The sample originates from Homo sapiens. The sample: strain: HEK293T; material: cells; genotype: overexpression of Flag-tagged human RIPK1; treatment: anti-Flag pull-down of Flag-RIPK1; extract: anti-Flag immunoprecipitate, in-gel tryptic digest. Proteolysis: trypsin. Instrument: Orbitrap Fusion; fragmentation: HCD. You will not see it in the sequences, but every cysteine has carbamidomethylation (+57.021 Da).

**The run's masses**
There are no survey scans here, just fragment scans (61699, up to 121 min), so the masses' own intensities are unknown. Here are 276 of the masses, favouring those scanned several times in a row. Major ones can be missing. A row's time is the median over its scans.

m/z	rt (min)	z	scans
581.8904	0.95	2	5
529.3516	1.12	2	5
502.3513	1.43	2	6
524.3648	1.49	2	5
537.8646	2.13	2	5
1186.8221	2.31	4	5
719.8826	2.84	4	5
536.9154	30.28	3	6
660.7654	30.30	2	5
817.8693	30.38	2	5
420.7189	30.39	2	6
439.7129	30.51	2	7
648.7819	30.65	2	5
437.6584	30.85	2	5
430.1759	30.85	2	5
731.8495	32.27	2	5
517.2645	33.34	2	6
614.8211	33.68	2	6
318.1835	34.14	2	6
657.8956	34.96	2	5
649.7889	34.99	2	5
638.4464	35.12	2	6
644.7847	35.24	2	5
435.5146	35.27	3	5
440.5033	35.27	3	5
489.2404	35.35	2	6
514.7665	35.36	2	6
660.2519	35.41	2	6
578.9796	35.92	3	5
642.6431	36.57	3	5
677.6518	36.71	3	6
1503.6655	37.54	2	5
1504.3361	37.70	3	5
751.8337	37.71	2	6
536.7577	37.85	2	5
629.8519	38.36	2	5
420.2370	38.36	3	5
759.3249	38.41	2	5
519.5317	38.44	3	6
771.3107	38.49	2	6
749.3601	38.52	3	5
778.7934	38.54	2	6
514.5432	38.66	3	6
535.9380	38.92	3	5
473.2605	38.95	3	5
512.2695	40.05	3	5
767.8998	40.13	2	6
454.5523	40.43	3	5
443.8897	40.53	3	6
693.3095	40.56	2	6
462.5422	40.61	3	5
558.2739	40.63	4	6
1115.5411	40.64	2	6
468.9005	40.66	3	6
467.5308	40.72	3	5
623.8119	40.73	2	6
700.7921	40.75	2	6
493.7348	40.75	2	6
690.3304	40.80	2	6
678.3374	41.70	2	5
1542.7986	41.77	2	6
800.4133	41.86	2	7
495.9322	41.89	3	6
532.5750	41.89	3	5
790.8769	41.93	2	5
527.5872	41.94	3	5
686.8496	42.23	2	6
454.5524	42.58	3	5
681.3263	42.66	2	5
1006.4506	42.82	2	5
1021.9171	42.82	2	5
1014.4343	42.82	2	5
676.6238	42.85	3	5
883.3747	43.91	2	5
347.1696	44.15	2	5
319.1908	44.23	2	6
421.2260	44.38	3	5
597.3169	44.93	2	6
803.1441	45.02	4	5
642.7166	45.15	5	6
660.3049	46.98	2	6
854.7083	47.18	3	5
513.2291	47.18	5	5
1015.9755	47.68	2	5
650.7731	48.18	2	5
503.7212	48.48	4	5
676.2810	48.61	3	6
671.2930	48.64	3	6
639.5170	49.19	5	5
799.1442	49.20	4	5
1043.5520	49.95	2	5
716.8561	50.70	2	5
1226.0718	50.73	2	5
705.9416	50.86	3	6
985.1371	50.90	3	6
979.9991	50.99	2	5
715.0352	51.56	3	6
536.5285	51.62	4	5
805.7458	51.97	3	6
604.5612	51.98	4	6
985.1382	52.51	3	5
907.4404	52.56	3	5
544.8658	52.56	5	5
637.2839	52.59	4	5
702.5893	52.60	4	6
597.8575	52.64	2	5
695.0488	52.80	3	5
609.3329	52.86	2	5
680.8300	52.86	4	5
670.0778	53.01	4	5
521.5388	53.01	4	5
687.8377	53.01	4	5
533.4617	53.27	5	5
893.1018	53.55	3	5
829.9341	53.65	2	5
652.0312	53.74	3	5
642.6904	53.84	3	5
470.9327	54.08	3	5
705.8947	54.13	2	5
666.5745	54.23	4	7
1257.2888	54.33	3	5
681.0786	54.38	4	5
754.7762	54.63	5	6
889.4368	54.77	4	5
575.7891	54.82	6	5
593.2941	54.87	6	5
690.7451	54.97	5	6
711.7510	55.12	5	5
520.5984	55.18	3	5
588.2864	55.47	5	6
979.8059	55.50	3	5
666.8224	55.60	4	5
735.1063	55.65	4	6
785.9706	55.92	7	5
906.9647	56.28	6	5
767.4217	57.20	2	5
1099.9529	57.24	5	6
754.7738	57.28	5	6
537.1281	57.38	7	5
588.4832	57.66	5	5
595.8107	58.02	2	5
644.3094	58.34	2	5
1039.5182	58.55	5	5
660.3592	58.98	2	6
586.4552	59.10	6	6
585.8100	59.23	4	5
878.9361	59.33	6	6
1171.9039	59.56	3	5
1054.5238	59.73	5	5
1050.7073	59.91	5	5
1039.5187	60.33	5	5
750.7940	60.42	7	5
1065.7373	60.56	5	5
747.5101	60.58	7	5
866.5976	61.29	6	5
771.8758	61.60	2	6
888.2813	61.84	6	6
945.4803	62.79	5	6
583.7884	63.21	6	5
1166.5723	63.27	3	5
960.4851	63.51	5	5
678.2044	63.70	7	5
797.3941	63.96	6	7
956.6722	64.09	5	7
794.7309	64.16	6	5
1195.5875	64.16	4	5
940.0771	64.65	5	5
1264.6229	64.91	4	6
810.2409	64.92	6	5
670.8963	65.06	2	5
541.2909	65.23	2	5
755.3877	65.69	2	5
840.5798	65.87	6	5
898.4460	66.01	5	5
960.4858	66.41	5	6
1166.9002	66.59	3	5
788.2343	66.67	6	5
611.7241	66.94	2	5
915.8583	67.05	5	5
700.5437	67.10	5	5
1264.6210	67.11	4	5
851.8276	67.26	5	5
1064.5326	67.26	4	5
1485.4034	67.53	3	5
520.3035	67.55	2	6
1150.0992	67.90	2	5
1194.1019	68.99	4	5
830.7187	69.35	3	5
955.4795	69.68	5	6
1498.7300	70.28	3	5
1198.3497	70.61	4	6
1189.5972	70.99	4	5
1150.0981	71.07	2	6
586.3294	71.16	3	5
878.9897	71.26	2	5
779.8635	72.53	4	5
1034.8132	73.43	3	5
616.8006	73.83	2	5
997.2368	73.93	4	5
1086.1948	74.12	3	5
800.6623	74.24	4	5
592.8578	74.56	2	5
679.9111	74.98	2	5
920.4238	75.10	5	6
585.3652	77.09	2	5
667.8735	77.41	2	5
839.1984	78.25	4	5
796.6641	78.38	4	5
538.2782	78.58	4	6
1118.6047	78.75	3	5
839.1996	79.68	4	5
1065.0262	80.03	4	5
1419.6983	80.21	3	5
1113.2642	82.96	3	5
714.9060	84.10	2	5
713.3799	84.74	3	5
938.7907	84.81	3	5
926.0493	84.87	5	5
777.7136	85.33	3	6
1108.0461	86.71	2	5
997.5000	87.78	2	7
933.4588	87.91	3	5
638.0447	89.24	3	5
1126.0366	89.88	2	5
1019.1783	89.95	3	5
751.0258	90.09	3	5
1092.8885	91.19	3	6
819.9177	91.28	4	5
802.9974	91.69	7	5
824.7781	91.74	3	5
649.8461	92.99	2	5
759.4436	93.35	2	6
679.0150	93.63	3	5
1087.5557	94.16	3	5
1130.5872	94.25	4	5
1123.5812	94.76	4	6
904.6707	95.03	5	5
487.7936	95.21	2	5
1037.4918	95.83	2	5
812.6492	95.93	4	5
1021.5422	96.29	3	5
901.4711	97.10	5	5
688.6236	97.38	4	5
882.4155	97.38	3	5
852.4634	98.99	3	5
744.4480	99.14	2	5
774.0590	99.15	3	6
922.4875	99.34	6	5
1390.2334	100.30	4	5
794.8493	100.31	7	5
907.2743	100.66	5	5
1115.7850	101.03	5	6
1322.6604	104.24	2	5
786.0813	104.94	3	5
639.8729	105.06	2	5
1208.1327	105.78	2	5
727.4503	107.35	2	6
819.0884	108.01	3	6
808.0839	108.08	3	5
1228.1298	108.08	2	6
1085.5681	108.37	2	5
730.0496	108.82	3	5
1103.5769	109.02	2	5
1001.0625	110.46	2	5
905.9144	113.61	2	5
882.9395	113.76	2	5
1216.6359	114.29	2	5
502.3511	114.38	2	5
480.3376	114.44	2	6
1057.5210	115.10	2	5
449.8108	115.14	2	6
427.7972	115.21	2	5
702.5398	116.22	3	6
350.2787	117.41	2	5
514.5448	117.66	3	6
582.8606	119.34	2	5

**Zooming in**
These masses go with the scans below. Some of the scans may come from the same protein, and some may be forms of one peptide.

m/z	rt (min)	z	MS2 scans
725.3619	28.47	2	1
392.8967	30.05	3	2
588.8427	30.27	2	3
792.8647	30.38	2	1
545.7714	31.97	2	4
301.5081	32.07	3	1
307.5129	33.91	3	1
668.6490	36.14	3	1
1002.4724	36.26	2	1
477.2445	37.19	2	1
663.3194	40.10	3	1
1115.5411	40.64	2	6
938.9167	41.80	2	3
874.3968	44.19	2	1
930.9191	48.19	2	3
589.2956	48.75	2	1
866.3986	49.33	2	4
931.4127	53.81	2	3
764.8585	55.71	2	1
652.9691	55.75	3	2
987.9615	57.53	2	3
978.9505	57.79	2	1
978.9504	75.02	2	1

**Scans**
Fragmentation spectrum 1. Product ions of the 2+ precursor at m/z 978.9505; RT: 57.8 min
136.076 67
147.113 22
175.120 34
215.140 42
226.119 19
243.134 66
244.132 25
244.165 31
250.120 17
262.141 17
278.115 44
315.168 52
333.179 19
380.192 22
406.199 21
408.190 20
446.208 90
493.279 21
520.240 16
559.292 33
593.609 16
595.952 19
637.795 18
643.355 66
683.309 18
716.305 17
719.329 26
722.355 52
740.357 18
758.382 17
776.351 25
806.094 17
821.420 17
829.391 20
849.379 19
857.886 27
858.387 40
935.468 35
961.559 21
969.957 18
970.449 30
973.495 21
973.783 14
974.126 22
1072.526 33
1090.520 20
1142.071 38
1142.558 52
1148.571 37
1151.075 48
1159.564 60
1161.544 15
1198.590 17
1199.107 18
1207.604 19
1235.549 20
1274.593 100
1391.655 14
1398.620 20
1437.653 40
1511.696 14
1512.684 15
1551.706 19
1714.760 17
Best candidate: LEYNYN[-17.0265]SHNVYIMADK
Certainty: 0.50
Alternatives: LEYNYNSHN[-17.0265]VYIMADK 0.20
From: Green fluorescent protein (GFP, P42212, Aequorea victoria), if the peptide is right
Marked peaks (best match):
136.08: immonium Y
147.11: y1
215.14: a2
243.13: b2
244.13: y2-H2O
250.12: internal YN-CO
262.14: y2
278.12: internal YN
315.17: y3-H2O
333.18: y3
406.20: b3
446.21: y4-H2O
520.24: b4
559.29: y5-H2O
637.80: y11++
683.31: b5
719.33: y12++
722.36: y6-H2O
740.36: y6
776.35: y13++
821.42: y7-H2O
849.38: y14-NH3++
857.89: y14++
858.39: y14++ isotope
935.47: y8-H2O
1072.53: y9-H2O
1159.56: y10-H2O
1274.59: y11
1437.65: y12
1551.71: y13
1714.76: y14

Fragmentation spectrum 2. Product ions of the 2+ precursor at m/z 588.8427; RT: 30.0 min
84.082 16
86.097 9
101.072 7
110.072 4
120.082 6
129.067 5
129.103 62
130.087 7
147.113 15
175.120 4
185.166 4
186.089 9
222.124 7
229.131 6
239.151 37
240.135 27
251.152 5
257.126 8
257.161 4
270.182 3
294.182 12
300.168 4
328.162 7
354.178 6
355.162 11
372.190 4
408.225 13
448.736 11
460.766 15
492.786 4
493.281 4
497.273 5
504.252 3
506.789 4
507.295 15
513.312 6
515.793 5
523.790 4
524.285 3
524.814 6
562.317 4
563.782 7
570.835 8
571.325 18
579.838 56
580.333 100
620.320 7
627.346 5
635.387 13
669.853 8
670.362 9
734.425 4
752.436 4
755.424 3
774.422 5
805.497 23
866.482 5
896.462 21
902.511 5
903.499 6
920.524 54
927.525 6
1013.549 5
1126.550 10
Best candidate: QKN[+0.9840]GIKVNFK
Certainty: 0.99
From: Green fluorescent protein (GFP, P42212, Aequorea victoria)
Marked peaks:
84.08: immonium K-NH3
86.10: immonium L/I
101.07: a1
120.08: immonium F
129.10: y1-H2O
130.09: y1-NH3
147.11: y1
239.15: b2-H2O
240.14: b2-NH3
257.16: b2
294.18: y2
354.18: b3-H2O
355.16: b3-NH3
372.19: b3
408.23: y3
460.77: y8++
506.79: b9-H2O++
507.30: y4
515.79: b9++
524.29: b5-H2O
524.81: y9++
579.84: p-H2O++
580.33: p-NH3++
635.39: y5
752.44: b7-NH3
805.50: y7
866.48: b8-NH3
903.50: y8-NH3
920.52: y8
1013.55: b9-NH3

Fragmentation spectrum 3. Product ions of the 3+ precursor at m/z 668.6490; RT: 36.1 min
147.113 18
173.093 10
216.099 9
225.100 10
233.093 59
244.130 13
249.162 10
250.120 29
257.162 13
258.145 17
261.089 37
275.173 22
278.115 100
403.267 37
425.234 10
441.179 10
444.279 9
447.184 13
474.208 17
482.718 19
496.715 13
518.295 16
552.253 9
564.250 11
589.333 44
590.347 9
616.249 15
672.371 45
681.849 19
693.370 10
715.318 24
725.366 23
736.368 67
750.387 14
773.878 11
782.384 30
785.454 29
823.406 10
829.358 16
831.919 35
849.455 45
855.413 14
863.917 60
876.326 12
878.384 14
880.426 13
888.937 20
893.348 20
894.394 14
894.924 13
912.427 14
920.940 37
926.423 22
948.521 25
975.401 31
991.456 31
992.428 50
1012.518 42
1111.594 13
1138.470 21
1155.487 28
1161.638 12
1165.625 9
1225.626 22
Best candidate: YNYNSHNVYIM[+15.9949]ADKQK
Certainty: 0.99
From: Green fluorescent protein (GFP, P42212, Aequorea victoria)
Marked peaks:
147.11: y1
225.10: internal SH
244.13: internal DK
250.12: a2
257.16: y2-H2O
258.15: y2-NH3
261.09: b2-NH3
275.17: y2
278.12: b2
403.27: y3
425.23: y7++
441.18: b3
447.18: b7++
496.72: b8++
518.30: y4
589.33: y5
672.37: y6-CH4SO
681.85: y11++
693.37: y12-CH4SO++
725.37: y12++
736.37: y6
750.39: y13-CH4SO++
773.88: y13-NH3++
782.38: y13++
785.45: y7-CH4SO
831.92: y14-CH4SO++
849.46: y7
855.41: y14-NH3++
863.92: y14++
876.33: b7-NH3
888.94: y15-CH4SO++
893.35: b7
912.43: y15-NH3++
920.94: y15++
948.52: y8-CH4SO
975.40: b8-NH3
992.43: b8
1012.52: y8
1111.59: y9
1138.47: b9-NH3
1155.49: b9
1161.64: y10-CH4SO
1225.63: y10

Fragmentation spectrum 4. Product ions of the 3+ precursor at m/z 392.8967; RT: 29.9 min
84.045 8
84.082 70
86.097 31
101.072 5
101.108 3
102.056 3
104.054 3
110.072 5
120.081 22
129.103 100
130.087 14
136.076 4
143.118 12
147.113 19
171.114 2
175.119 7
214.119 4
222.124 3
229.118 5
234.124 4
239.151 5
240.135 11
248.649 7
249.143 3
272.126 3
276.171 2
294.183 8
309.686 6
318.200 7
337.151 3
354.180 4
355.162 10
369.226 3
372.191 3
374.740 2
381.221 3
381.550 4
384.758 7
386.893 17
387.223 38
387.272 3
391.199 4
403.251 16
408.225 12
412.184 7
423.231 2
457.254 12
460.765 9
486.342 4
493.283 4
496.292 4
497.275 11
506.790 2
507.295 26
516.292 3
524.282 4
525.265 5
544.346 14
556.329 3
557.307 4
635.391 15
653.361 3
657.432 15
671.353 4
Same neutral mass as scan 2, in a different charge state and at about the same time. Shared peaks include scan 2's b3, y1, y2, y3, y4, y5 and y8++.
Best candidate: QKN[+0.9840]GIKVNFK
Certainty: 0.99
From: Green fluorescent protein (GFP, P42212, Aequorea victoria)
Marked peaks:
84.05: immonium Q-NH3
84.08: immonium K-NH3
86.10: immonium L/I
101.07: a1
101.11: immonium K
120.08: immonium F
129.10: y1-H2O
130.09: y1-NH3
143.12: internal GI-CO
147.11: y1
171.11: internal GI
214.12: internal VN
239.15: b2-H2O
240.14: b2-NH3
276.17: y2-H2O
294.18: y2
309.69: y5-NH3++
318.20: y5++
354.18: b3-H2O
355.16: b3-NH3
372.19: b3
374.74: y6++
386.89: p-H2O+++
387.22: p-NH3+++
391.20: y3-NH3
403.25: y7++
408.23: y3
412.18: b4-NH3
460.77: y8++
507.30: y4
524.28: b5-H2O
525.27: b5-NH3
635.39: y5
653.36: b6-NH3

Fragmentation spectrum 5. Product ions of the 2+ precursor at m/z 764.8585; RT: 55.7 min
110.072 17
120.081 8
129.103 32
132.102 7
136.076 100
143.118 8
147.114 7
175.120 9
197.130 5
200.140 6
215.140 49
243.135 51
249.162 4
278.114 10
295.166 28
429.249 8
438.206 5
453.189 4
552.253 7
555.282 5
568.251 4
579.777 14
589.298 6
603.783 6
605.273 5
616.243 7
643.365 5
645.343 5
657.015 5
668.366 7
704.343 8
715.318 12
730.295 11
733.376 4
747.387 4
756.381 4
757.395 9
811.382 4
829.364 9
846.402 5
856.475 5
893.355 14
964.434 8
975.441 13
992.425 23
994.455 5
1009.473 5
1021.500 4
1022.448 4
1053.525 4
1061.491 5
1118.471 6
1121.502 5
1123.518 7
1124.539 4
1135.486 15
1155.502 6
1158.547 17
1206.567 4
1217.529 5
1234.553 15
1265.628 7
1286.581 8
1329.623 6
Best candidate: LEYNYNSHNVYI
Certainty: 0.99
From: Green fluorescent protein (GFP, P42212, Aequorea victoria)
Marked peaks:
110.07: immonium H
132.10: y1
136.08: immonium Y
215.14: a2
243.14: b2
278.11: internal YN
295.17: y2
453.19: internal NSHN
568.25: b9++
645.34: y5
846.40: y7
1009.47: y8
1118.47: b9-NH3
1123.52: y9
1135.49: b9
1217.53: b10-NH3
1234.55: b10
1286.58: y10

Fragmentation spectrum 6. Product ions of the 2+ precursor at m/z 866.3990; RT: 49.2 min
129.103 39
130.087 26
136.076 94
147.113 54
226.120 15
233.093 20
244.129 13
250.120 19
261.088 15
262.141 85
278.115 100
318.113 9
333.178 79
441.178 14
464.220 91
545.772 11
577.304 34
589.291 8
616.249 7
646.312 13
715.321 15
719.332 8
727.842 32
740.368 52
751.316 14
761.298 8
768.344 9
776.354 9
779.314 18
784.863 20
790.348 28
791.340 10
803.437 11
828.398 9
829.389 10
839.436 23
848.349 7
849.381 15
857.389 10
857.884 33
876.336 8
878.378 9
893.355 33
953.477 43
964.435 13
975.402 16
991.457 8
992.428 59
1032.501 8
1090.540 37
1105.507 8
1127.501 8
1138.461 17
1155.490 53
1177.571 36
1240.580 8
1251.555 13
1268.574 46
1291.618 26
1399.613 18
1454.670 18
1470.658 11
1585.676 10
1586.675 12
Relative to scan 3, the neutral mass is about 272.14 Da lighter. Recurring here: that scan's b2, b3, b7, b8, b9 and y1. Shifted by that mass: scan 3's y6 to 464.22 (y4 here), y7 to 577.30 (y5 here), y8 to 740.37 (y6 here), y9 to 839.44 (y7 here), y10 to 953.48 (y8 here).
Best candidate: YNYNSHNVYIMADK
Certainty: 0.99
From: Green fluorescent protein (GFP, P42212, Aequorea victoria)
Marked peaks:
129.10: y1-H2O
130.09: y1-NH3
136.08: immonium Y
147.11: y1
244.13: y2-H2O
250.12: a2
261.09: b2-NH3
262.14: y2
278.12: b2
318.11: internal MAD
333.18: y3
441.18: b3
464.22: y4
545.77: y9++
577.30: y5
589.29: y10++
646.31: y11++
719.33: y12-NH3++
727.84: y12++
740.37: y6
751.32: a6
761.30: b6-H2O
776.35: y13-NH3++
779.31: b6
784.86: y13++
839.44: y7
857.39: p-H2O++
857.88: p-NH3++
876.34: b7-NH3
893.36: b7
953.48: y8
964.44: a8
975.40: b8-NH3
992.43: b8
1090.54: y9
1127.50: a9
1138.46: b9-NH3
1155.49: b9
1177.57: y10
1240.58: a10
1251.56: b10-NH3
1268.57: b10
1291.62: y11
1399.61: b11
1454.67: y12
1470.66: b12
1585.68: b13
1586.68: b13 isotope

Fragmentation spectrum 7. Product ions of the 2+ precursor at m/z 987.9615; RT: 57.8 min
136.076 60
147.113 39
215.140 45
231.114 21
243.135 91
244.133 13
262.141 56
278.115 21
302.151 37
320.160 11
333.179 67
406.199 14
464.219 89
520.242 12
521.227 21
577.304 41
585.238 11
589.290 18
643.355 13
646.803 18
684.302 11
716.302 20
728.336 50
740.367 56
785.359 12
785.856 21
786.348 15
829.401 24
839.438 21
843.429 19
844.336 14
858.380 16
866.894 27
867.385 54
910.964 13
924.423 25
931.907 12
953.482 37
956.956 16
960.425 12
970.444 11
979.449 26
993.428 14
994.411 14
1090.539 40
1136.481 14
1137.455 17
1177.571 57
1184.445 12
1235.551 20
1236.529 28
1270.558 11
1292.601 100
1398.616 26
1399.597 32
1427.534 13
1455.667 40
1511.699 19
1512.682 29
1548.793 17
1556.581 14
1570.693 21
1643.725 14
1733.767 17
Compared with scan 6, the neutral mass is about 243.12 Da heavier. The peaks in common include that scan's y4, y5, y6, y7, y8, y9, y10 and y10++. Shifted by that mass: scan 6's b9 to 1398.62 (b11 here), b10 to 1511.70 (b12 here).
Best candidate: LEYNYN[+0.9840]SHNVYIMADK
Certainty: 0.99
From: Green fluorescent protein (GFP, P42212, Aequorea victoria)
Marked peaks:
136.08: immonium Y
147.11: y1
215.14: a2
243.14: b2
244.13: y2-H2O
262.14: y2
278.12: internal YN
333.18: y3
406.20: b3
464.22: y4
520.24: b4
577.30: y5
589.29: y10++
646.80: y11++
728.34: y12++
740.37: y6
785.36: y13++
785.86: y13++ isotope
839.44: y7
858.38: y14-NH3++
866.89: y14++
953.48: y8
979.45: p-NH3++
1090.54: y9
1177.57: y10
1292.60: y11
1398.62: b11
1455.67: y12
1511.70: b12

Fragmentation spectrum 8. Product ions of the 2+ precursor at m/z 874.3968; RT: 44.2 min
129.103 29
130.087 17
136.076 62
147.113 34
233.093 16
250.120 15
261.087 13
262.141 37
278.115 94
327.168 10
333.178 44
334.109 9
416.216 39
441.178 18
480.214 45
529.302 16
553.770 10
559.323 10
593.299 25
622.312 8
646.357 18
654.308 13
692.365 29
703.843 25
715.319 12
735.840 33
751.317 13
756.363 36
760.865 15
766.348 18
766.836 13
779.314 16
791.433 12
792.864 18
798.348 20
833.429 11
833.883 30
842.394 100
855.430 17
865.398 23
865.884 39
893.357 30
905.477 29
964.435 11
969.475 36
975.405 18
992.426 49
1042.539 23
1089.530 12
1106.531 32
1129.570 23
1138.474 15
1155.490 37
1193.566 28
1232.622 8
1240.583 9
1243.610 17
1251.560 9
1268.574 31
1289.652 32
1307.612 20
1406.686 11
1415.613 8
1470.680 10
Relative to scan 6, this peptide measures about 16.00 Da heavier. The peaks in common include that scan's b6, b7, b8, b9, b10, y1, y2 and y3. Moved by the same mass: that scan's b11 to 1415.61, y4 to 480.21, y5 to 593.30, y6 to 756.36, y7 to 855.43.
Best candidate: YNYNSHNVYIM[+15.9949]ADK
Certainty: 0.99
From: Green fluorescent protein (GFP, P42212, Aequorea victoria)
Marked peaks:
129.10: y1-H2O
130.09: y1-NH3
136.08: immonium Y
147.11: y1
250.12: a2
261.09: b2-NH3
262.14: y2
278.12: b2
333.18: y3
334.11: internal M[+15.9949]AD
416.22: y4-CH4SO
441.18: b3
480.21: y4
529.30: y5-CH4SO
553.77: y9++
593.30: y5
622.31: y11-CH4SO++
654.31: y11++
692.37: y6-CH4SO
703.84: y12-CH4SO++
735.84: y12++
751.32: a6
756.36: y6
760.87: y13-CH4SO++
779.31: b6
791.43: y7-CH4SO
792.86: y13++
842.39: p-CH4SO++
855.43: y7
865.88: p-NH3++
893.36: b7
905.48: y8-CH4SO
964.44: a8
969.48: y8
975.41: b8-NH3
992.43: b8
1042.54: y9-CH4SO
1106.53: y9
1129.57: y10-CH4SO
1138.47: b9-NH3
1155.49: b9
1193.57: y10
1240.58: a10
1243.61: y11-CH4SO
1251.56: b10-NH3
1268.57: b10
1307.61: y11
1415.61: b11
1470.68: y12

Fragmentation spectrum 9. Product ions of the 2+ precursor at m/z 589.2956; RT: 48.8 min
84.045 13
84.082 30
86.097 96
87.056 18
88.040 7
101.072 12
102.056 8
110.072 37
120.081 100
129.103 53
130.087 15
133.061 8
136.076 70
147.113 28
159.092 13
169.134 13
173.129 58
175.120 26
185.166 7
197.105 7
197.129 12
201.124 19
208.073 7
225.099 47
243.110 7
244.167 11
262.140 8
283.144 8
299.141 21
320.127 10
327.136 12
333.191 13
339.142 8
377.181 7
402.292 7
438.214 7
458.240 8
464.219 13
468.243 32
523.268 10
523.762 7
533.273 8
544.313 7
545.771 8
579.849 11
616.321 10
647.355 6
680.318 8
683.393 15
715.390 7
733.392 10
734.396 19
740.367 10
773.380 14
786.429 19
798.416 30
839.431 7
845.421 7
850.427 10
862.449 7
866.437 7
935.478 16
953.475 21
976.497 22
Against scan 6, the neutral mass is about 554.21 Da lighter. The peaks in common include that scan's y1, y2, y4, y6, y7, y8 and y9++. Moved by the same mass: that scan's b6 to 225.10 (b2 here), b7 to 339.14 (b3 here), b8 to 438.21 (b4 here).
Best candidate: SHNVYIMADK
Certainty: 0.90
From: Green fluorescent protein (GFP, P42212, Aequorea victoria)
Marked peaks:
84.08: immonium K-NH3
86.10: immonium L/I
87.06: immonium N
88.04: immonium D
110.07: immonium H
129.10: y1-H2O
130.09: y1-NH3
136.08: immonium Y
147.11: y1
197.11: a2
225.10: b2
262.14: y2
339.14: b3
377.18: internal NVY
438.21: b4
464.22: y4
468.24: y8-H2O++
545.77: y9++
740.37: y6
839.43: y7
935.48: y8-H2O
953.48: y8

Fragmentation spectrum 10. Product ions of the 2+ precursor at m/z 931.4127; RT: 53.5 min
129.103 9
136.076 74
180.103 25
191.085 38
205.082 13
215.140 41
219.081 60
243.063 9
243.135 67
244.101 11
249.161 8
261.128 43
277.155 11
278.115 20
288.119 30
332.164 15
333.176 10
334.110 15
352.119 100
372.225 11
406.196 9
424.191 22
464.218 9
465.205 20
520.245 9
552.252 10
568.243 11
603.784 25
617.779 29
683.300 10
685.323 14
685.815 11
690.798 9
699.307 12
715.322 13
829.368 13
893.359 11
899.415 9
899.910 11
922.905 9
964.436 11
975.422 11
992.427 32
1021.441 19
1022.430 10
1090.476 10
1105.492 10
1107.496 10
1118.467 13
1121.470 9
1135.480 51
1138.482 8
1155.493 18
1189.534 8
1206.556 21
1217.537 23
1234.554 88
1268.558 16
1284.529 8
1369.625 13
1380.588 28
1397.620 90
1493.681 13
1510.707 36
Against scan 5, the neutral mass is about 333.11 Da heavier. Shared peaks include scan 5's b2, b9, b9++ and b10. Shifted by that mass: that scan's y1 to 465.21 (y4 here).
Best candidate: LEYNYNSHNVYIM[+15.9949]AD
Certainty: 0.99
From: Green fluorescent protein (GFP, P42212, Aequorea victoria)
Marked peaks:
136.08: immonium Y
191.09: internal M[+15.9949]A-CO
205.08: y2
215.14: a2
219.08: internal M[+15.9949]A
243.14: b2
249.16: internal YI-CO
261.13: internal IM[+15.9949]
277.16: internal YI
278.12: internal YN
288.12: y3-CH4SO
332.16: internal IM[+15.9949]A
334.11: y3-H2O
352.12: y3
406.20: b3
424.19: internal YIM[+15.9949]
465.21: y4
520.25: b4
568.24: b9++
617.78: b10++
683.30: b5
690.80: b11-NH3++
699.31: b11++
829.37: b13++
899.42: p-CH4SO++
899.91: p-CH4SO++ isotope
922.91: p-NH3++
1021.44: b8
1107.50: a9
1118.47: b9-NH3
1135.48: b9
1206.56: a10
1217.54: b10-NH3
1234.55: b10
1369.63: a11
1380.59: b11-NH3
1397.62: b11
1493.68: b12-NH3
1510.71: b12

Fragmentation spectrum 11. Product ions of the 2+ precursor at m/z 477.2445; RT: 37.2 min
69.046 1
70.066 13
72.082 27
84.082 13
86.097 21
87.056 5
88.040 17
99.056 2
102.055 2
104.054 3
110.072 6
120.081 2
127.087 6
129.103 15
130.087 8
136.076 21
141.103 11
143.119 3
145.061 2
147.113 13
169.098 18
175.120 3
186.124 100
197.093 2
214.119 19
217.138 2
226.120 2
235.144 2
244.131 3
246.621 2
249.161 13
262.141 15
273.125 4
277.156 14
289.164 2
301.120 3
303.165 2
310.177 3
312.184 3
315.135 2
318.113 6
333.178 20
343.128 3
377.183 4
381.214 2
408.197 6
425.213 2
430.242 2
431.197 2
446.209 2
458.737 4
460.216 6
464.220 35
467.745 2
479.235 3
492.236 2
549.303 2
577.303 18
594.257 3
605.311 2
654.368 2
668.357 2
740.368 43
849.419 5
Relative to scan 9, the neutral mass is about 224.10 Da lighter. Recurring here: that scan's y1, y2, y4 and y6.
Best candidate: NVYIMADK
Certainty: 0.99
From: Green fluorescent protein (GFP, P42212, Aequorea victoria)
Marked peaks:
72.08: immonium V
84.08: immonium K-NH3
86.10: immonium L/I
87.06: a1
88.04: immonium D
104.05: immonium M
129.10: y1-H2O
130.09: y1-NH3
136.08: immonium Y
147.11: y1
186.12: a2
197.09: b2-NH3
214.12: b2
244.13: y2-H2O
249.16: internal YI-CO
262.14: y2
277.16: internal YI
318.11: internal MAD
333.18: y3
377.18: b3
408.20: internal YIM
431.20: internal IMAD
446.21: y4-H2O
464.22: y4
479.24: internal YIMA
577.30: y5
740.37: y6

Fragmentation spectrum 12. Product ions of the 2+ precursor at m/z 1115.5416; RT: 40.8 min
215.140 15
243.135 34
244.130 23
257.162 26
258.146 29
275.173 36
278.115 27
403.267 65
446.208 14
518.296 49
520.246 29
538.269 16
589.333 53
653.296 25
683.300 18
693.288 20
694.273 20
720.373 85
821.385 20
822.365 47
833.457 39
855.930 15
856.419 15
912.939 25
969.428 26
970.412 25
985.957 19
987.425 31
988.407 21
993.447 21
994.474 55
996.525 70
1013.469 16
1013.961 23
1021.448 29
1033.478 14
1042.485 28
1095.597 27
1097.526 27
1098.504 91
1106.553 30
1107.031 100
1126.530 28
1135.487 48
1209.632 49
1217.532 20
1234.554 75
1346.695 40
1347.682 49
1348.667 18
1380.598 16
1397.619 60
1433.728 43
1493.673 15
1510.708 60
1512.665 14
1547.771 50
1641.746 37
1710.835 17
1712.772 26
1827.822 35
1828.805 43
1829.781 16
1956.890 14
Compared with scan 5, the neutral mass is about 701.37 Da heavier. The peaks in common include that scan's b2, b9 and b10. Shifted by that mass: that scan's y1 to 833.46 (y7 here), y2 to 996.53 (y8 here), y5 to 1346.70 (y11 here), y7 to 1547.77 (y13 here), y8 to 1710.84 (y14 here).
Best candidate: LEYNYNSHNVYIMADKQK
Certainty: 0.99
From: Green fluorescent protein (GFP, P42212, Aequorea victoria)
Marked peaks:
215.14: a2
243.14: b2
244.13: internal DK
257.16: y2-H2O
258.15: y2-NH3
275.17: y2
278.12: internal YN
403.27: y3
446.21: internal MADK
518.30: y4
520.25: b4
589.33: y5
683.30: b5
720.37: y6
821.39: b13++
833.46: y7
855.93: y14++
912.94: y15++
985.96: y16-NH3++
993.45: a8
994.47: y16++
996.53: y8
1021.45: b8
1033.48: b17-H2O++
1042.49: b17++
1095.60: y9
1107.03: p-NH3++
1135.49: b9
1209.63: y10
1217.53: b10-NH3
1234.55: b10
1346.70: y11
1380.60: b11-NH3
1397.62: b11
1433.73: y12
1493.67: b12-NH3
1510.71: b12
1547.77: y13
1641.75: b13
1710.84: y14
1712.77: b14
1827.82: b15

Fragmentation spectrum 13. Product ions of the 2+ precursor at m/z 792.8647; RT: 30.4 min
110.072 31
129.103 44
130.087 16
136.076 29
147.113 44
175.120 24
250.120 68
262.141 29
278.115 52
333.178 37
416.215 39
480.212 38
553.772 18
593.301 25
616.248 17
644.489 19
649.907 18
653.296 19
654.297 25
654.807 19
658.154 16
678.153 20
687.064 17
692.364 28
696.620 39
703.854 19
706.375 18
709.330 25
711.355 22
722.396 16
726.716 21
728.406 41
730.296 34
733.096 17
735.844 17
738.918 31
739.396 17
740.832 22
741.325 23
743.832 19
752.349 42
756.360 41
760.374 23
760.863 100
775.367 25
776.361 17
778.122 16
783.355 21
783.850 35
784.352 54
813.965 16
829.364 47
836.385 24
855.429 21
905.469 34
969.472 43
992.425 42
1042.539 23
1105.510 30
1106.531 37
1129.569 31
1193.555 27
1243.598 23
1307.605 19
Relative to scan 8, this peptide measures about 163.06 Da lighter. Shared peaks include that scan's y7, y8, y9, y9++, y10, y11, y11++ and y12++. Shifted by that mass: that scan's b3 to 278.12 (b2 here), b6 to 616.25 (b5 here), b7 to 730.30 (b6 here), b8 to 829.36 (b7 here), b9 to 992.43 (b8 here).
Best candidate: NYNSHNVYIM[+15.9949]ADK
Certainty: 0.99
From: Green fluorescent protein (GFP, P42212, Aequorea victoria)
Marked peaks:
110.07: immonium H
129.10: y1-H2O
130.09: y1-NH3
136.08: immonium Y
147.11: y1
250.12: a2
262.14: y2
278.12: b2
333.18: y3
416.22: y4-CH4SO
480.21: y4
553.77: y9++
593.30: y5
616.25: b5
653.30: b11-H2O++
654.30: y11++
692.36: y6-CH4SO
730.30: b6
735.84: y12++
756.36: y6
760.86: p-CH4SO++
783.85: p-H2O++
784.35: p-NH3++
829.36: b7
855.43: y7
905.47: y8-CH4SO
969.47: y8
992.43: b8
1042.54: y9-CH4SO
1105.51: b9
1106.53: y9
1129.57: y10-CH4SO
1193.56: y10
1307.61: y11

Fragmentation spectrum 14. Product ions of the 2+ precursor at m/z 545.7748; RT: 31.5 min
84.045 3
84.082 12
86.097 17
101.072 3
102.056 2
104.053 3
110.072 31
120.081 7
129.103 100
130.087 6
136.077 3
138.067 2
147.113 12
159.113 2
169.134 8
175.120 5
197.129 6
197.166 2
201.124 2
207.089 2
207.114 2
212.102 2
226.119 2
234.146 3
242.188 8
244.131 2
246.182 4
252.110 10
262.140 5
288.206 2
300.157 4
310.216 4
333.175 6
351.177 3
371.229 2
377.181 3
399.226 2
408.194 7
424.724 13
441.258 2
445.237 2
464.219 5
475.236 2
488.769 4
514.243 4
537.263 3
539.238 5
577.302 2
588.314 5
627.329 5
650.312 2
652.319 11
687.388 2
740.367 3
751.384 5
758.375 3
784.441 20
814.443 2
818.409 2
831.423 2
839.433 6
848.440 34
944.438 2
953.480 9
Compared with scan 9, this peptide measures about 87.04 Da lighter. The peaks in common include that scan's y1, y2, y4, y6, y7 and y8. Moved by the same mass: scan 9's b4 to 351.18 (b3 here).
Best candidate: HNVYIMADK
Certainty: 0.99
From: Green fluorescent protein (GFP, P42212, Aequorea victoria)
Marked peaks:
84.08: immonium K-NH3
86.10: immonium L/I
104.05: immonium M
110.07: immonium H
129.10: y1-H2O
130.09: y1-NH3
136.08: immonium Y
147.11: y1
244.13: y2-H2O
252.11: b2
262.14: y2
333.18: y3
351.18: b3
377.18: internal NVY
408.19: internal YIM
464.22: y4
514.24: b4
537.26: p-NH3++
577.30: y5
627.33: b5
740.37: y6
758.38: b6
839.43: y7
944.44: b8
953.48: y8

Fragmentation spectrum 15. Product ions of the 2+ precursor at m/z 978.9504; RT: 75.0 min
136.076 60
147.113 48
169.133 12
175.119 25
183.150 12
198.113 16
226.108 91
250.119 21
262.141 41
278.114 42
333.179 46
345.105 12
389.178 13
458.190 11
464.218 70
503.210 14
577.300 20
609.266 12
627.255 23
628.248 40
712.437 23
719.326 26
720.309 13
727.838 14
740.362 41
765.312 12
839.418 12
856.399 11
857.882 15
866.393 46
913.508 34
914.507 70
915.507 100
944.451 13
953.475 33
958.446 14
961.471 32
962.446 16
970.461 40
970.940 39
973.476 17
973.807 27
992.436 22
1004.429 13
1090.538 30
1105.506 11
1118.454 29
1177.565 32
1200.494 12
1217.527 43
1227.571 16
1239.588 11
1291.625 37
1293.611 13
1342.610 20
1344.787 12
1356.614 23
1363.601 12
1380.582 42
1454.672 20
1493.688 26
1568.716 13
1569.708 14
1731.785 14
Best candidate: no confident match

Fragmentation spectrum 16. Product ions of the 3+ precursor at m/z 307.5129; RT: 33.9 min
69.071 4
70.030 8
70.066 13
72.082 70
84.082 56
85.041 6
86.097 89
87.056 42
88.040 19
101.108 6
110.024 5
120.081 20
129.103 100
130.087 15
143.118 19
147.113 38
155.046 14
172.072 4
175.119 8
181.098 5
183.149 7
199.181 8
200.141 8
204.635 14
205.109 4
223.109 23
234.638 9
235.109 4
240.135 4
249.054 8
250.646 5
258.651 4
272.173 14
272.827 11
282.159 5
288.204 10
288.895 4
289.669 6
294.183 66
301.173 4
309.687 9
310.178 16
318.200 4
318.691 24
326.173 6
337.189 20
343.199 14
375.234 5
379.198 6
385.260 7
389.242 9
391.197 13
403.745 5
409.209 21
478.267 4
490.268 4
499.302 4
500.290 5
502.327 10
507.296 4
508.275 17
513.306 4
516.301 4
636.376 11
Best candidate: NGIKVN[+0.9840]FK
Certainty: 0.99
From: Green fluorescent protein (GFP, P42212, Aequorea victoria)
Marked peaks:
72.08: immonium V
84.08: immonium K-NH3
86.10: immonium L/I
87.06: a1
101.11: immonium K
120.08: immonium F
129.10: y1-H2O
130.09: y1-NH3
147.11: y1
155.05: b2-NH3
172.07: b2
205.11: y3++
294.18: y2
310.18: y5-NH3++
318.69: y5++
343.20: internal KVN[+0.9840]
375.23: y6++
379.20: b7-NH3++
391.20: y3-H2O
403.75: y7++
409.21: y3
490.27: y4-H2O
508.28: y4
636.38: y5

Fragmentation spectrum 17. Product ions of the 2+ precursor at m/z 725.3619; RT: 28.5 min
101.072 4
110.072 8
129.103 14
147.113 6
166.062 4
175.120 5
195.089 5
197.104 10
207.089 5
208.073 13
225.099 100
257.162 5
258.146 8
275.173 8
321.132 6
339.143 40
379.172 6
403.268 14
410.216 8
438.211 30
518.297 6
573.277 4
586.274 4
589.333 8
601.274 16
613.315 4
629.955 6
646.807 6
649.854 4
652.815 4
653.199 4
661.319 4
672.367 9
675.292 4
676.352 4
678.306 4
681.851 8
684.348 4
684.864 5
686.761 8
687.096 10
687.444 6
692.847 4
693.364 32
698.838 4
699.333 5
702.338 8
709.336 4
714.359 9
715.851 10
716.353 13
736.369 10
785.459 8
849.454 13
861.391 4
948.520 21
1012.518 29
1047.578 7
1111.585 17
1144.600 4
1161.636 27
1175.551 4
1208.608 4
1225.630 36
Relative to scan 3, this peptide measures about 554.22 Da lighter. Shared peaks include that scan's y4, y5, y6, y7, y8, y9, y10 and y11++. Moved by the same mass: that scan's b8 to 438.21 (b4 here), b9 to 601.27 (b5 here).
Best candidate: SHNVYIM[+15.9949]ADKQK
Certainty: 0.99
From: Green fluorescent protein (GFP, P42212, Aequorea victoria)
Marked peaks:
101.07: immonium Q
110.07: immonium H
129.10: y1-H2O
147.11: y1
197.10: a2
207.09: b2-H2O
225.10: b2
257.16: y2-H2O
258.15: y2-NH3
275.17: y2
321.13: b3-H2O
339.14: b3
403.27: y3
410.22: a4
438.21: b4
518.30: y4
573.28: a5
589.33: y5
601.27: b5
613.32: y10++
672.37: y6-CH4SO
681.85: y11++
693.36: p-CH4SO++
714.36: b6
716.35: p-H2O++
736.37: y6
785.46: y7-CH4SO
849.45: y7
861.39: b7
948.52: y8-CH4SO
1012.52: y8
1111.59: y9
1161.64: y10-CH4SO
1175.55: b10
1208.61: y10-NH3
1225.63: y10

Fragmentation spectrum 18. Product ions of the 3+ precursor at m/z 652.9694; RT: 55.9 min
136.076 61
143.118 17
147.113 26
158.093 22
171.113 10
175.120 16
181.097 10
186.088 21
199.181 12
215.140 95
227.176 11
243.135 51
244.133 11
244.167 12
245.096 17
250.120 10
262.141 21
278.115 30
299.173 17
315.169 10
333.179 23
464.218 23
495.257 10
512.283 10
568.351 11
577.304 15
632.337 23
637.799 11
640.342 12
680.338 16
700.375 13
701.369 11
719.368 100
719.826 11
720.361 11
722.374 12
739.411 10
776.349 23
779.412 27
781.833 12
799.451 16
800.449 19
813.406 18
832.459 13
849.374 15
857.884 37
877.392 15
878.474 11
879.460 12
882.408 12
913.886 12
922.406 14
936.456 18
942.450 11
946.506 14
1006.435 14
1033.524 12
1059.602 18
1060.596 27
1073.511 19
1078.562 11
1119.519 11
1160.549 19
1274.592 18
Against scan 7, the neutral mass is about 18.02 Da lighter. Recurring here: that scan's b2, y1, y2, y3, y4 and y5. Shifted by that mass, divided by the ion's charge: scan 7's y11 to 1274.59, y11++ to 637.80, y13++ to 776.35, y14++ to 857.88.
Best candidate: LEYNYNSHN[-17.0265]VYIMADK
Certainty: 0.70
From: Green fluorescent protein (GFP, P42212, Aequorea victoria), if the peptide is right
Marked peaks:
136.08: immonium Y
147.11: y1
215.14: a2
243.14: b2
244.13: y2-H2O
250.12: internal YN-CO
262.14: y2
278.12: internal YN
315.17: y3-H2O
333.18: y3
464.22: y4
577.30: y5
637.80: y11++
776.35: y13++
849.37: y14-NH3++
857.88: y14++
913.89: y15-NH3++
922.41: y15++
936.46: y8
1073.51: y9
1160.55: y10
1274.59: y11

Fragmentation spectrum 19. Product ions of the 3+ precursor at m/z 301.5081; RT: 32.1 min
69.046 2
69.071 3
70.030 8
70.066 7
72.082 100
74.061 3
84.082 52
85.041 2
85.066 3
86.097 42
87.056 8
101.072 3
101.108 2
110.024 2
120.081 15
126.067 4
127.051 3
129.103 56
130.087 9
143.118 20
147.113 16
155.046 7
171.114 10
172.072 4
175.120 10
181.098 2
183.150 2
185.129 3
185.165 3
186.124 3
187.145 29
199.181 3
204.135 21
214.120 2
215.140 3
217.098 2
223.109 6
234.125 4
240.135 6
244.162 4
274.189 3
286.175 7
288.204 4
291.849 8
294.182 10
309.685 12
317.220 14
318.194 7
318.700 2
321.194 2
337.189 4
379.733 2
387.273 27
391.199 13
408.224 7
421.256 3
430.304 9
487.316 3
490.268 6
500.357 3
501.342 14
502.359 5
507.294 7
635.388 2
Against scan 4, the neutral mass is about 274.17 Da lighter. Recurring here: that scan's y1, y2, y3, y4 and y5.
Best candidate: N[-17.0265]GIKVNFK
Certainty: 0.65
From: Green fluorescent protein (GFP, P42212, Aequorea victoria), if the peptide is right
Marked peaks:
70.03: a1
72.08: immonium V
74.06: y1++
84.08: immonium K-NH3
86.10: immonium L/I
87.06: immonium N
101.11: immonium K
120.08: immonium F
127.05: a2
129.10: y1-H2O
130.09: y1-NH3
143.12: internal GI-CO
147.11: y1
155.05: b2
171.11: internal GI
186.12: internal VN-CO
214.12: internal VN
240.14: a3
294.18: y2
309.69: y5-NH3++
391.20: y3-NH3
408.22: y3
490.27: y4-NH3
507.29: y4
635.39: y5

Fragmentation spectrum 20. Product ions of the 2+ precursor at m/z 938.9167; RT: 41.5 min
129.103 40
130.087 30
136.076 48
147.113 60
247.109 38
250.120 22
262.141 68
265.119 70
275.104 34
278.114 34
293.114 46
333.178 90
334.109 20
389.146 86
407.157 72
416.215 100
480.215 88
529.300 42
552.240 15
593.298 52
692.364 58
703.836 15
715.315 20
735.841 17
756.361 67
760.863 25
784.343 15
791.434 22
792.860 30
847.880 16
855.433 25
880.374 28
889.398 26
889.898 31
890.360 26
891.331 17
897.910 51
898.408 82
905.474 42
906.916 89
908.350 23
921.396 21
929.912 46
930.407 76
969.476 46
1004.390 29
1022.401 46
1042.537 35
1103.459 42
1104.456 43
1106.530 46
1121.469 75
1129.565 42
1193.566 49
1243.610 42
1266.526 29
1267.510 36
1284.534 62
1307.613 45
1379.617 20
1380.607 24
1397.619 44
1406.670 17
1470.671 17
Compared with scan 8, the neutral mass is about 129.04 Da heavier. Shared peaks include scan 8's y7, y8, y9, y10, y11, y12, y12++ and y13++. Moved by the same mass: that scan's b2 to 407.16 (b3 here), b6 to 908.35 (b7 here), b7 to 1022.40 (b8 here), b8 to 1121.47 (b9 here), b9 to 1284.53 (b10 here).
Best candidate: EYNYNSHNVYIM[+15.9949]ADK
Certainty: 0.99
From: Green fluorescent protein (GFP, P42212, Aequorea victoria)
Marked peaks:
129.10: y1-H2O
130.09: y1-NH3
136.08: immonium Y
147.11: y1
250.12: internal YN-CO
262.14: y2
265.12: a2
275.10: b2-H2O
278.11: internal YN
293.11: b2
333.18: y3
334.11: internal M[+15.9949]AD
389.15: b3-H2O
407.16: b3
416.22: y4-CH4SO
480.22: y4
529.30: y5-CH4SO
593.30: y5
692.36: y6-CH4SO
735.84: y12++
756.36: y6
760.86: y13-CH4SO++
784.34: y13-NH3++
791.43: y7-CH4SO
792.86: y13++
855.43: y7
891.33: b7-NH3
905.47: y8-CH4SO
906.92: p-CH4SO++
908.35: b7
929.91: p-H2O++
930.41: p-NH3++
969.48: y8
1004.39: b8-H2O
1022.40: b8
1042.54: y9-CH4SO
1103.46: b9-H2O
1104.46: b9-H2O isotope
1106.53: y9
1121.47: b9
1129.57: y10-CH4SO
1193.57: y10
1243.61: y11-CH4SO
1266.53: b10-H2O
1267.51: b10-NH3
1284.53: b10
1307.61: y11
1379.62: b11-H2O
1397.62: b11
1406.67: y12-CH4SO
1470.67: y12

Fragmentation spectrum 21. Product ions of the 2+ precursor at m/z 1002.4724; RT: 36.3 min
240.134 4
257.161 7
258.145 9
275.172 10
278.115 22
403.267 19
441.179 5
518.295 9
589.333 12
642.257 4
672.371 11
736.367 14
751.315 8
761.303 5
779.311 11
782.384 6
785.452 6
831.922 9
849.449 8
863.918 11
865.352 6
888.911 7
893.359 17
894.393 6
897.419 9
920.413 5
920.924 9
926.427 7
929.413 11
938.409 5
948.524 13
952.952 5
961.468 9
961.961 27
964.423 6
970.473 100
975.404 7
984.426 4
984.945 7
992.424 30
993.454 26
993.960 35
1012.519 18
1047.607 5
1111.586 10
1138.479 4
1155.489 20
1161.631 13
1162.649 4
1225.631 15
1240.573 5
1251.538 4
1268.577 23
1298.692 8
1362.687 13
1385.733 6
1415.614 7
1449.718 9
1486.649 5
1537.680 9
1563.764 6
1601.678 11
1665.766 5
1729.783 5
Same neutral mass as scan 3, in a different charge state and at about the same time. Shared peaks include scan 3's y5, y6, y7, y8, y9, y10, y13++ and y14++.
Best candidate: YNYNSHNVYIM[+15.9949]ADKQK
Certainty: 0.99
From: Green fluorescent protein (GFP, P42212, Aequorea victoria)
Marked peaks:
257.16: y2-H2O
258.15: y2-NH3
275.17: y2
278.12: b2
403.27: y3
441.18: b3
518.30: y4
589.33: y5
642.26: b5
672.37: y6-CH4SO
736.37: y6
751.32: a6
761.30: b6-H2O
779.31: b6
782.38: y13++
785.45: y7-CH4SO
831.92: y14-CH4SO++
849.45: y7
863.92: y14++
893.36: b7
920.41: b15-H2O++
929.41: b15++
948.52: y8-CH4SO
970.47: p-CH4SO++
975.40: b8-NH3
992.42: b8
993.45: p-H2O++
993.96: p-NH3++
1012.52: y8
1111.59: y9
1155.49: b9
1161.63: y10-CH4SO
1225.63: y10
1240.57: a10
1251.54: b10-NH3
1268.58: b10
1298.69: y11-CH4SO
1362.69: y11
1415.61: b11
1449.72: y12
1486.65: b12
1537.68: b13-CH4SO
1563.76: y13
1601.68: b13
1665.77: b14-CH4SO
1729.78: b14

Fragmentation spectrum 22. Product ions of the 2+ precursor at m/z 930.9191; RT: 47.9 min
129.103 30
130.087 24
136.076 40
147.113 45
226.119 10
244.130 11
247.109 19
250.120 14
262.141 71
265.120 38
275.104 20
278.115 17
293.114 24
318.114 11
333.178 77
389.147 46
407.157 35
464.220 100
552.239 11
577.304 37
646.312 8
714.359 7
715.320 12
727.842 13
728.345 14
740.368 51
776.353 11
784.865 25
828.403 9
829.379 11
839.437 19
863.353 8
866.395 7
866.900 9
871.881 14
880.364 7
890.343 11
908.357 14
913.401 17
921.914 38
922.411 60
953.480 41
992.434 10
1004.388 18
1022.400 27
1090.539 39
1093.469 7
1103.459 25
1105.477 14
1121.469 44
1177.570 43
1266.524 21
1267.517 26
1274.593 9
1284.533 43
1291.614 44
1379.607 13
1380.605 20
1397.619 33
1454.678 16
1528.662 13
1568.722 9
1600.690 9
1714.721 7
Against scan 20, the neutral mass is about 16.00 Da lighter. The peaks in common include that scan's b7, b8, b9, b10, b11, y1, y2 and y3. Moved by the same mass: scan 20's y4 to 464.22, y5 to 577.30, y6 to 740.37, y7 to 839.44, y8 to 953.48.
Best candidate: EYNYNSHNVYIMADK
Certainty: 0.99
From: Green fluorescent protein (GFP, P42212, Aequorea victoria)
Marked peaks:
129.10: y1-H2O
130.09: y1-NH3
136.08: immonium Y
147.11: y1
244.13: y2-H2O
250.12: internal YN-CO
262.14: y2
265.12: a2
275.10: b2-H2O
278.12: internal YN
293.11: b2
318.11: internal MAD
333.18: y3
389.15: b3-H2O
407.16: b3
464.22: y4
577.30: y5
646.31: y11++
727.84: y12++
728.35: y12++ isotope
740.37: y6
776.35: y13-NH3++
784.87: y13++
839.44: y7
866.40: y14++
866.90: y14++ isotope
880.36: a7
890.34: b7-H2O
908.36: b7
921.91: p-H2O++
922.41: p-NH3++
953.48: y8
1004.39: b8-H2O
1022.40: b8
1090.54: y9
1093.47: a9
1103.46: b9-H2O
1121.47: b9
1177.57: y10
1266.52: b10-H2O
1267.52: b10-NH3
1274.59: y11-NH3
1284.53: b10
1291.61: y11
1379.61: b11-H2O
1380.61: b11-H2O isotope
1397.62: b11
1454.68: y12
1528.66: b12
1568.72: y13
1714.72: b14

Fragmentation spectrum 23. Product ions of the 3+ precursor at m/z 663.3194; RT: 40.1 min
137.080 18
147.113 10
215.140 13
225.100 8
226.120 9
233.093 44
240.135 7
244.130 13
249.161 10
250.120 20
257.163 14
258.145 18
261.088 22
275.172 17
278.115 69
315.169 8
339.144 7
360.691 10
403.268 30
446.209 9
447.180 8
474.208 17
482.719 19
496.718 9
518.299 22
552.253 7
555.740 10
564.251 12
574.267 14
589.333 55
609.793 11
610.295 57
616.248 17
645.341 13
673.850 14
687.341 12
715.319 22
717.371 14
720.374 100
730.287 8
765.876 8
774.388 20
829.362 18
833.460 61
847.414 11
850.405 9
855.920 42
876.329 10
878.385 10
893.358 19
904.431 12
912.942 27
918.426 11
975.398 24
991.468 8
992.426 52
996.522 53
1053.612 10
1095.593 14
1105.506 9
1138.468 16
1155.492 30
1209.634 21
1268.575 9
Against scan 3, this peptide measures about 15.99 Da lighter. Shared peaks include that scan's b8, b8++, b9, y1, y2, y3, y4 and y5. Shifted by that mass: that scan's y6 to 720.37, y7 to 833.46, y8 to 996.52, y9 to 1095.59, y10 to 1209.63.
Best candidate: YNYNSHNVYIMADKQK
Certainty: 0.99
From: Green fluorescent protein (GFP, P42212, Aequorea victoria)
Marked peaks:
147.11: y1
225.10: internal SH
244.13: internal DK
250.12: a2
257.16: y2-H2O
258.15: y2-NH3
261.09: b2-NH3
275.17: y2
278.12: b2
315.17: internal ADK
339.14: internal NSH
360.69: y6++
403.27: y3
446.21: internal MADK
447.18: b7++
496.72: b8++
518.30: y4
589.33: y5
673.85: y11++
717.37: y12++
720.37: y6
765.88: y13-NH3++
774.39: y13++
833.46: y7
847.41: y14-NH3++
855.92: y14++
876.33: b7-NH3
893.36: b7
904.43: y15-NH3++
912.94: y15++
975.40: b8-NH3
992.43: b8
996.52: y8
1095.59: y9
1138.47: b9-NH3
1155.49: b9
1209.63: y10
1268.58: b10

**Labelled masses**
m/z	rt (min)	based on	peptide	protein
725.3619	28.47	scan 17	SHNVYIM[+15.9949]ADKQK	GFP
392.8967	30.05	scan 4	QKN[+0.9840]GIKVNFK	GFP
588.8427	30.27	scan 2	QKN[+0.9840]GIKVNFK	GFP
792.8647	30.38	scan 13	NYNSHNVYIM[+15.9949]ADK	GFP
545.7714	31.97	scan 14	HNVYIMADK	GFP
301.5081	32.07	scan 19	N[-17.0265]GIKVNFK (uncertain)	GFP, if the peptide is right
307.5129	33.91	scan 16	NGIKVN[+0.9840]FK	GFP
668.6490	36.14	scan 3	YNYNSHNVYIM[+15.9949]ADKQK	GFP
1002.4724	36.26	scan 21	YNYNSHNVYIM[+15.9949]ADKQK	GFP
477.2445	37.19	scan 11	NVYIMADK	GFP
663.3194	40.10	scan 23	YNYNSHNVYIMADKQK	GFP
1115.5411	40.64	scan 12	LEYNYNSHNVYIMADKQK	GFP
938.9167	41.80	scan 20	EYNYNSHNVYIM[+15.9949]ADK	GFP
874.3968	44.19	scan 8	YNYNSHNVYIM[+15.9949]ADK	GFP
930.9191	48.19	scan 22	EYNYNSHNVYIMADK	GFP
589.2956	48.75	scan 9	SHNVYIMADK	GFP
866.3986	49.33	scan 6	YNYNSHNVYIMADK	GFP
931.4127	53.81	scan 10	LEYNYNSHNVYIM[+15.9949]AD	GFP
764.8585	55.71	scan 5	LEYNYNSHNVYI	GFP
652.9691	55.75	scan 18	LEYNYNSHN[-17.0265]VYIMADK (uncertain)	GFP, if the peptide is right
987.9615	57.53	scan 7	LEYNYN[+0.9840]SHNVYIMADK	GFP
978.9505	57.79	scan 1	LEYNYN[-17.0265]SHNVYIMADK (uncertain)	GFP, if the peptide is right
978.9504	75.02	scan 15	unlabelled	-

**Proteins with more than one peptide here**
- Scans 2, 3, 4, 5, 6, 7, 8, 9, 10, 11, 12, 13, 14, 16, 17, 20, 21, 22 and 23: 14 peptides of Green fluorescent protein (GFP, P42212, Aequorea victoria). These scans cover residues 141-166 of its 238 residues. Scans 1, 18 and 19 may belong here too.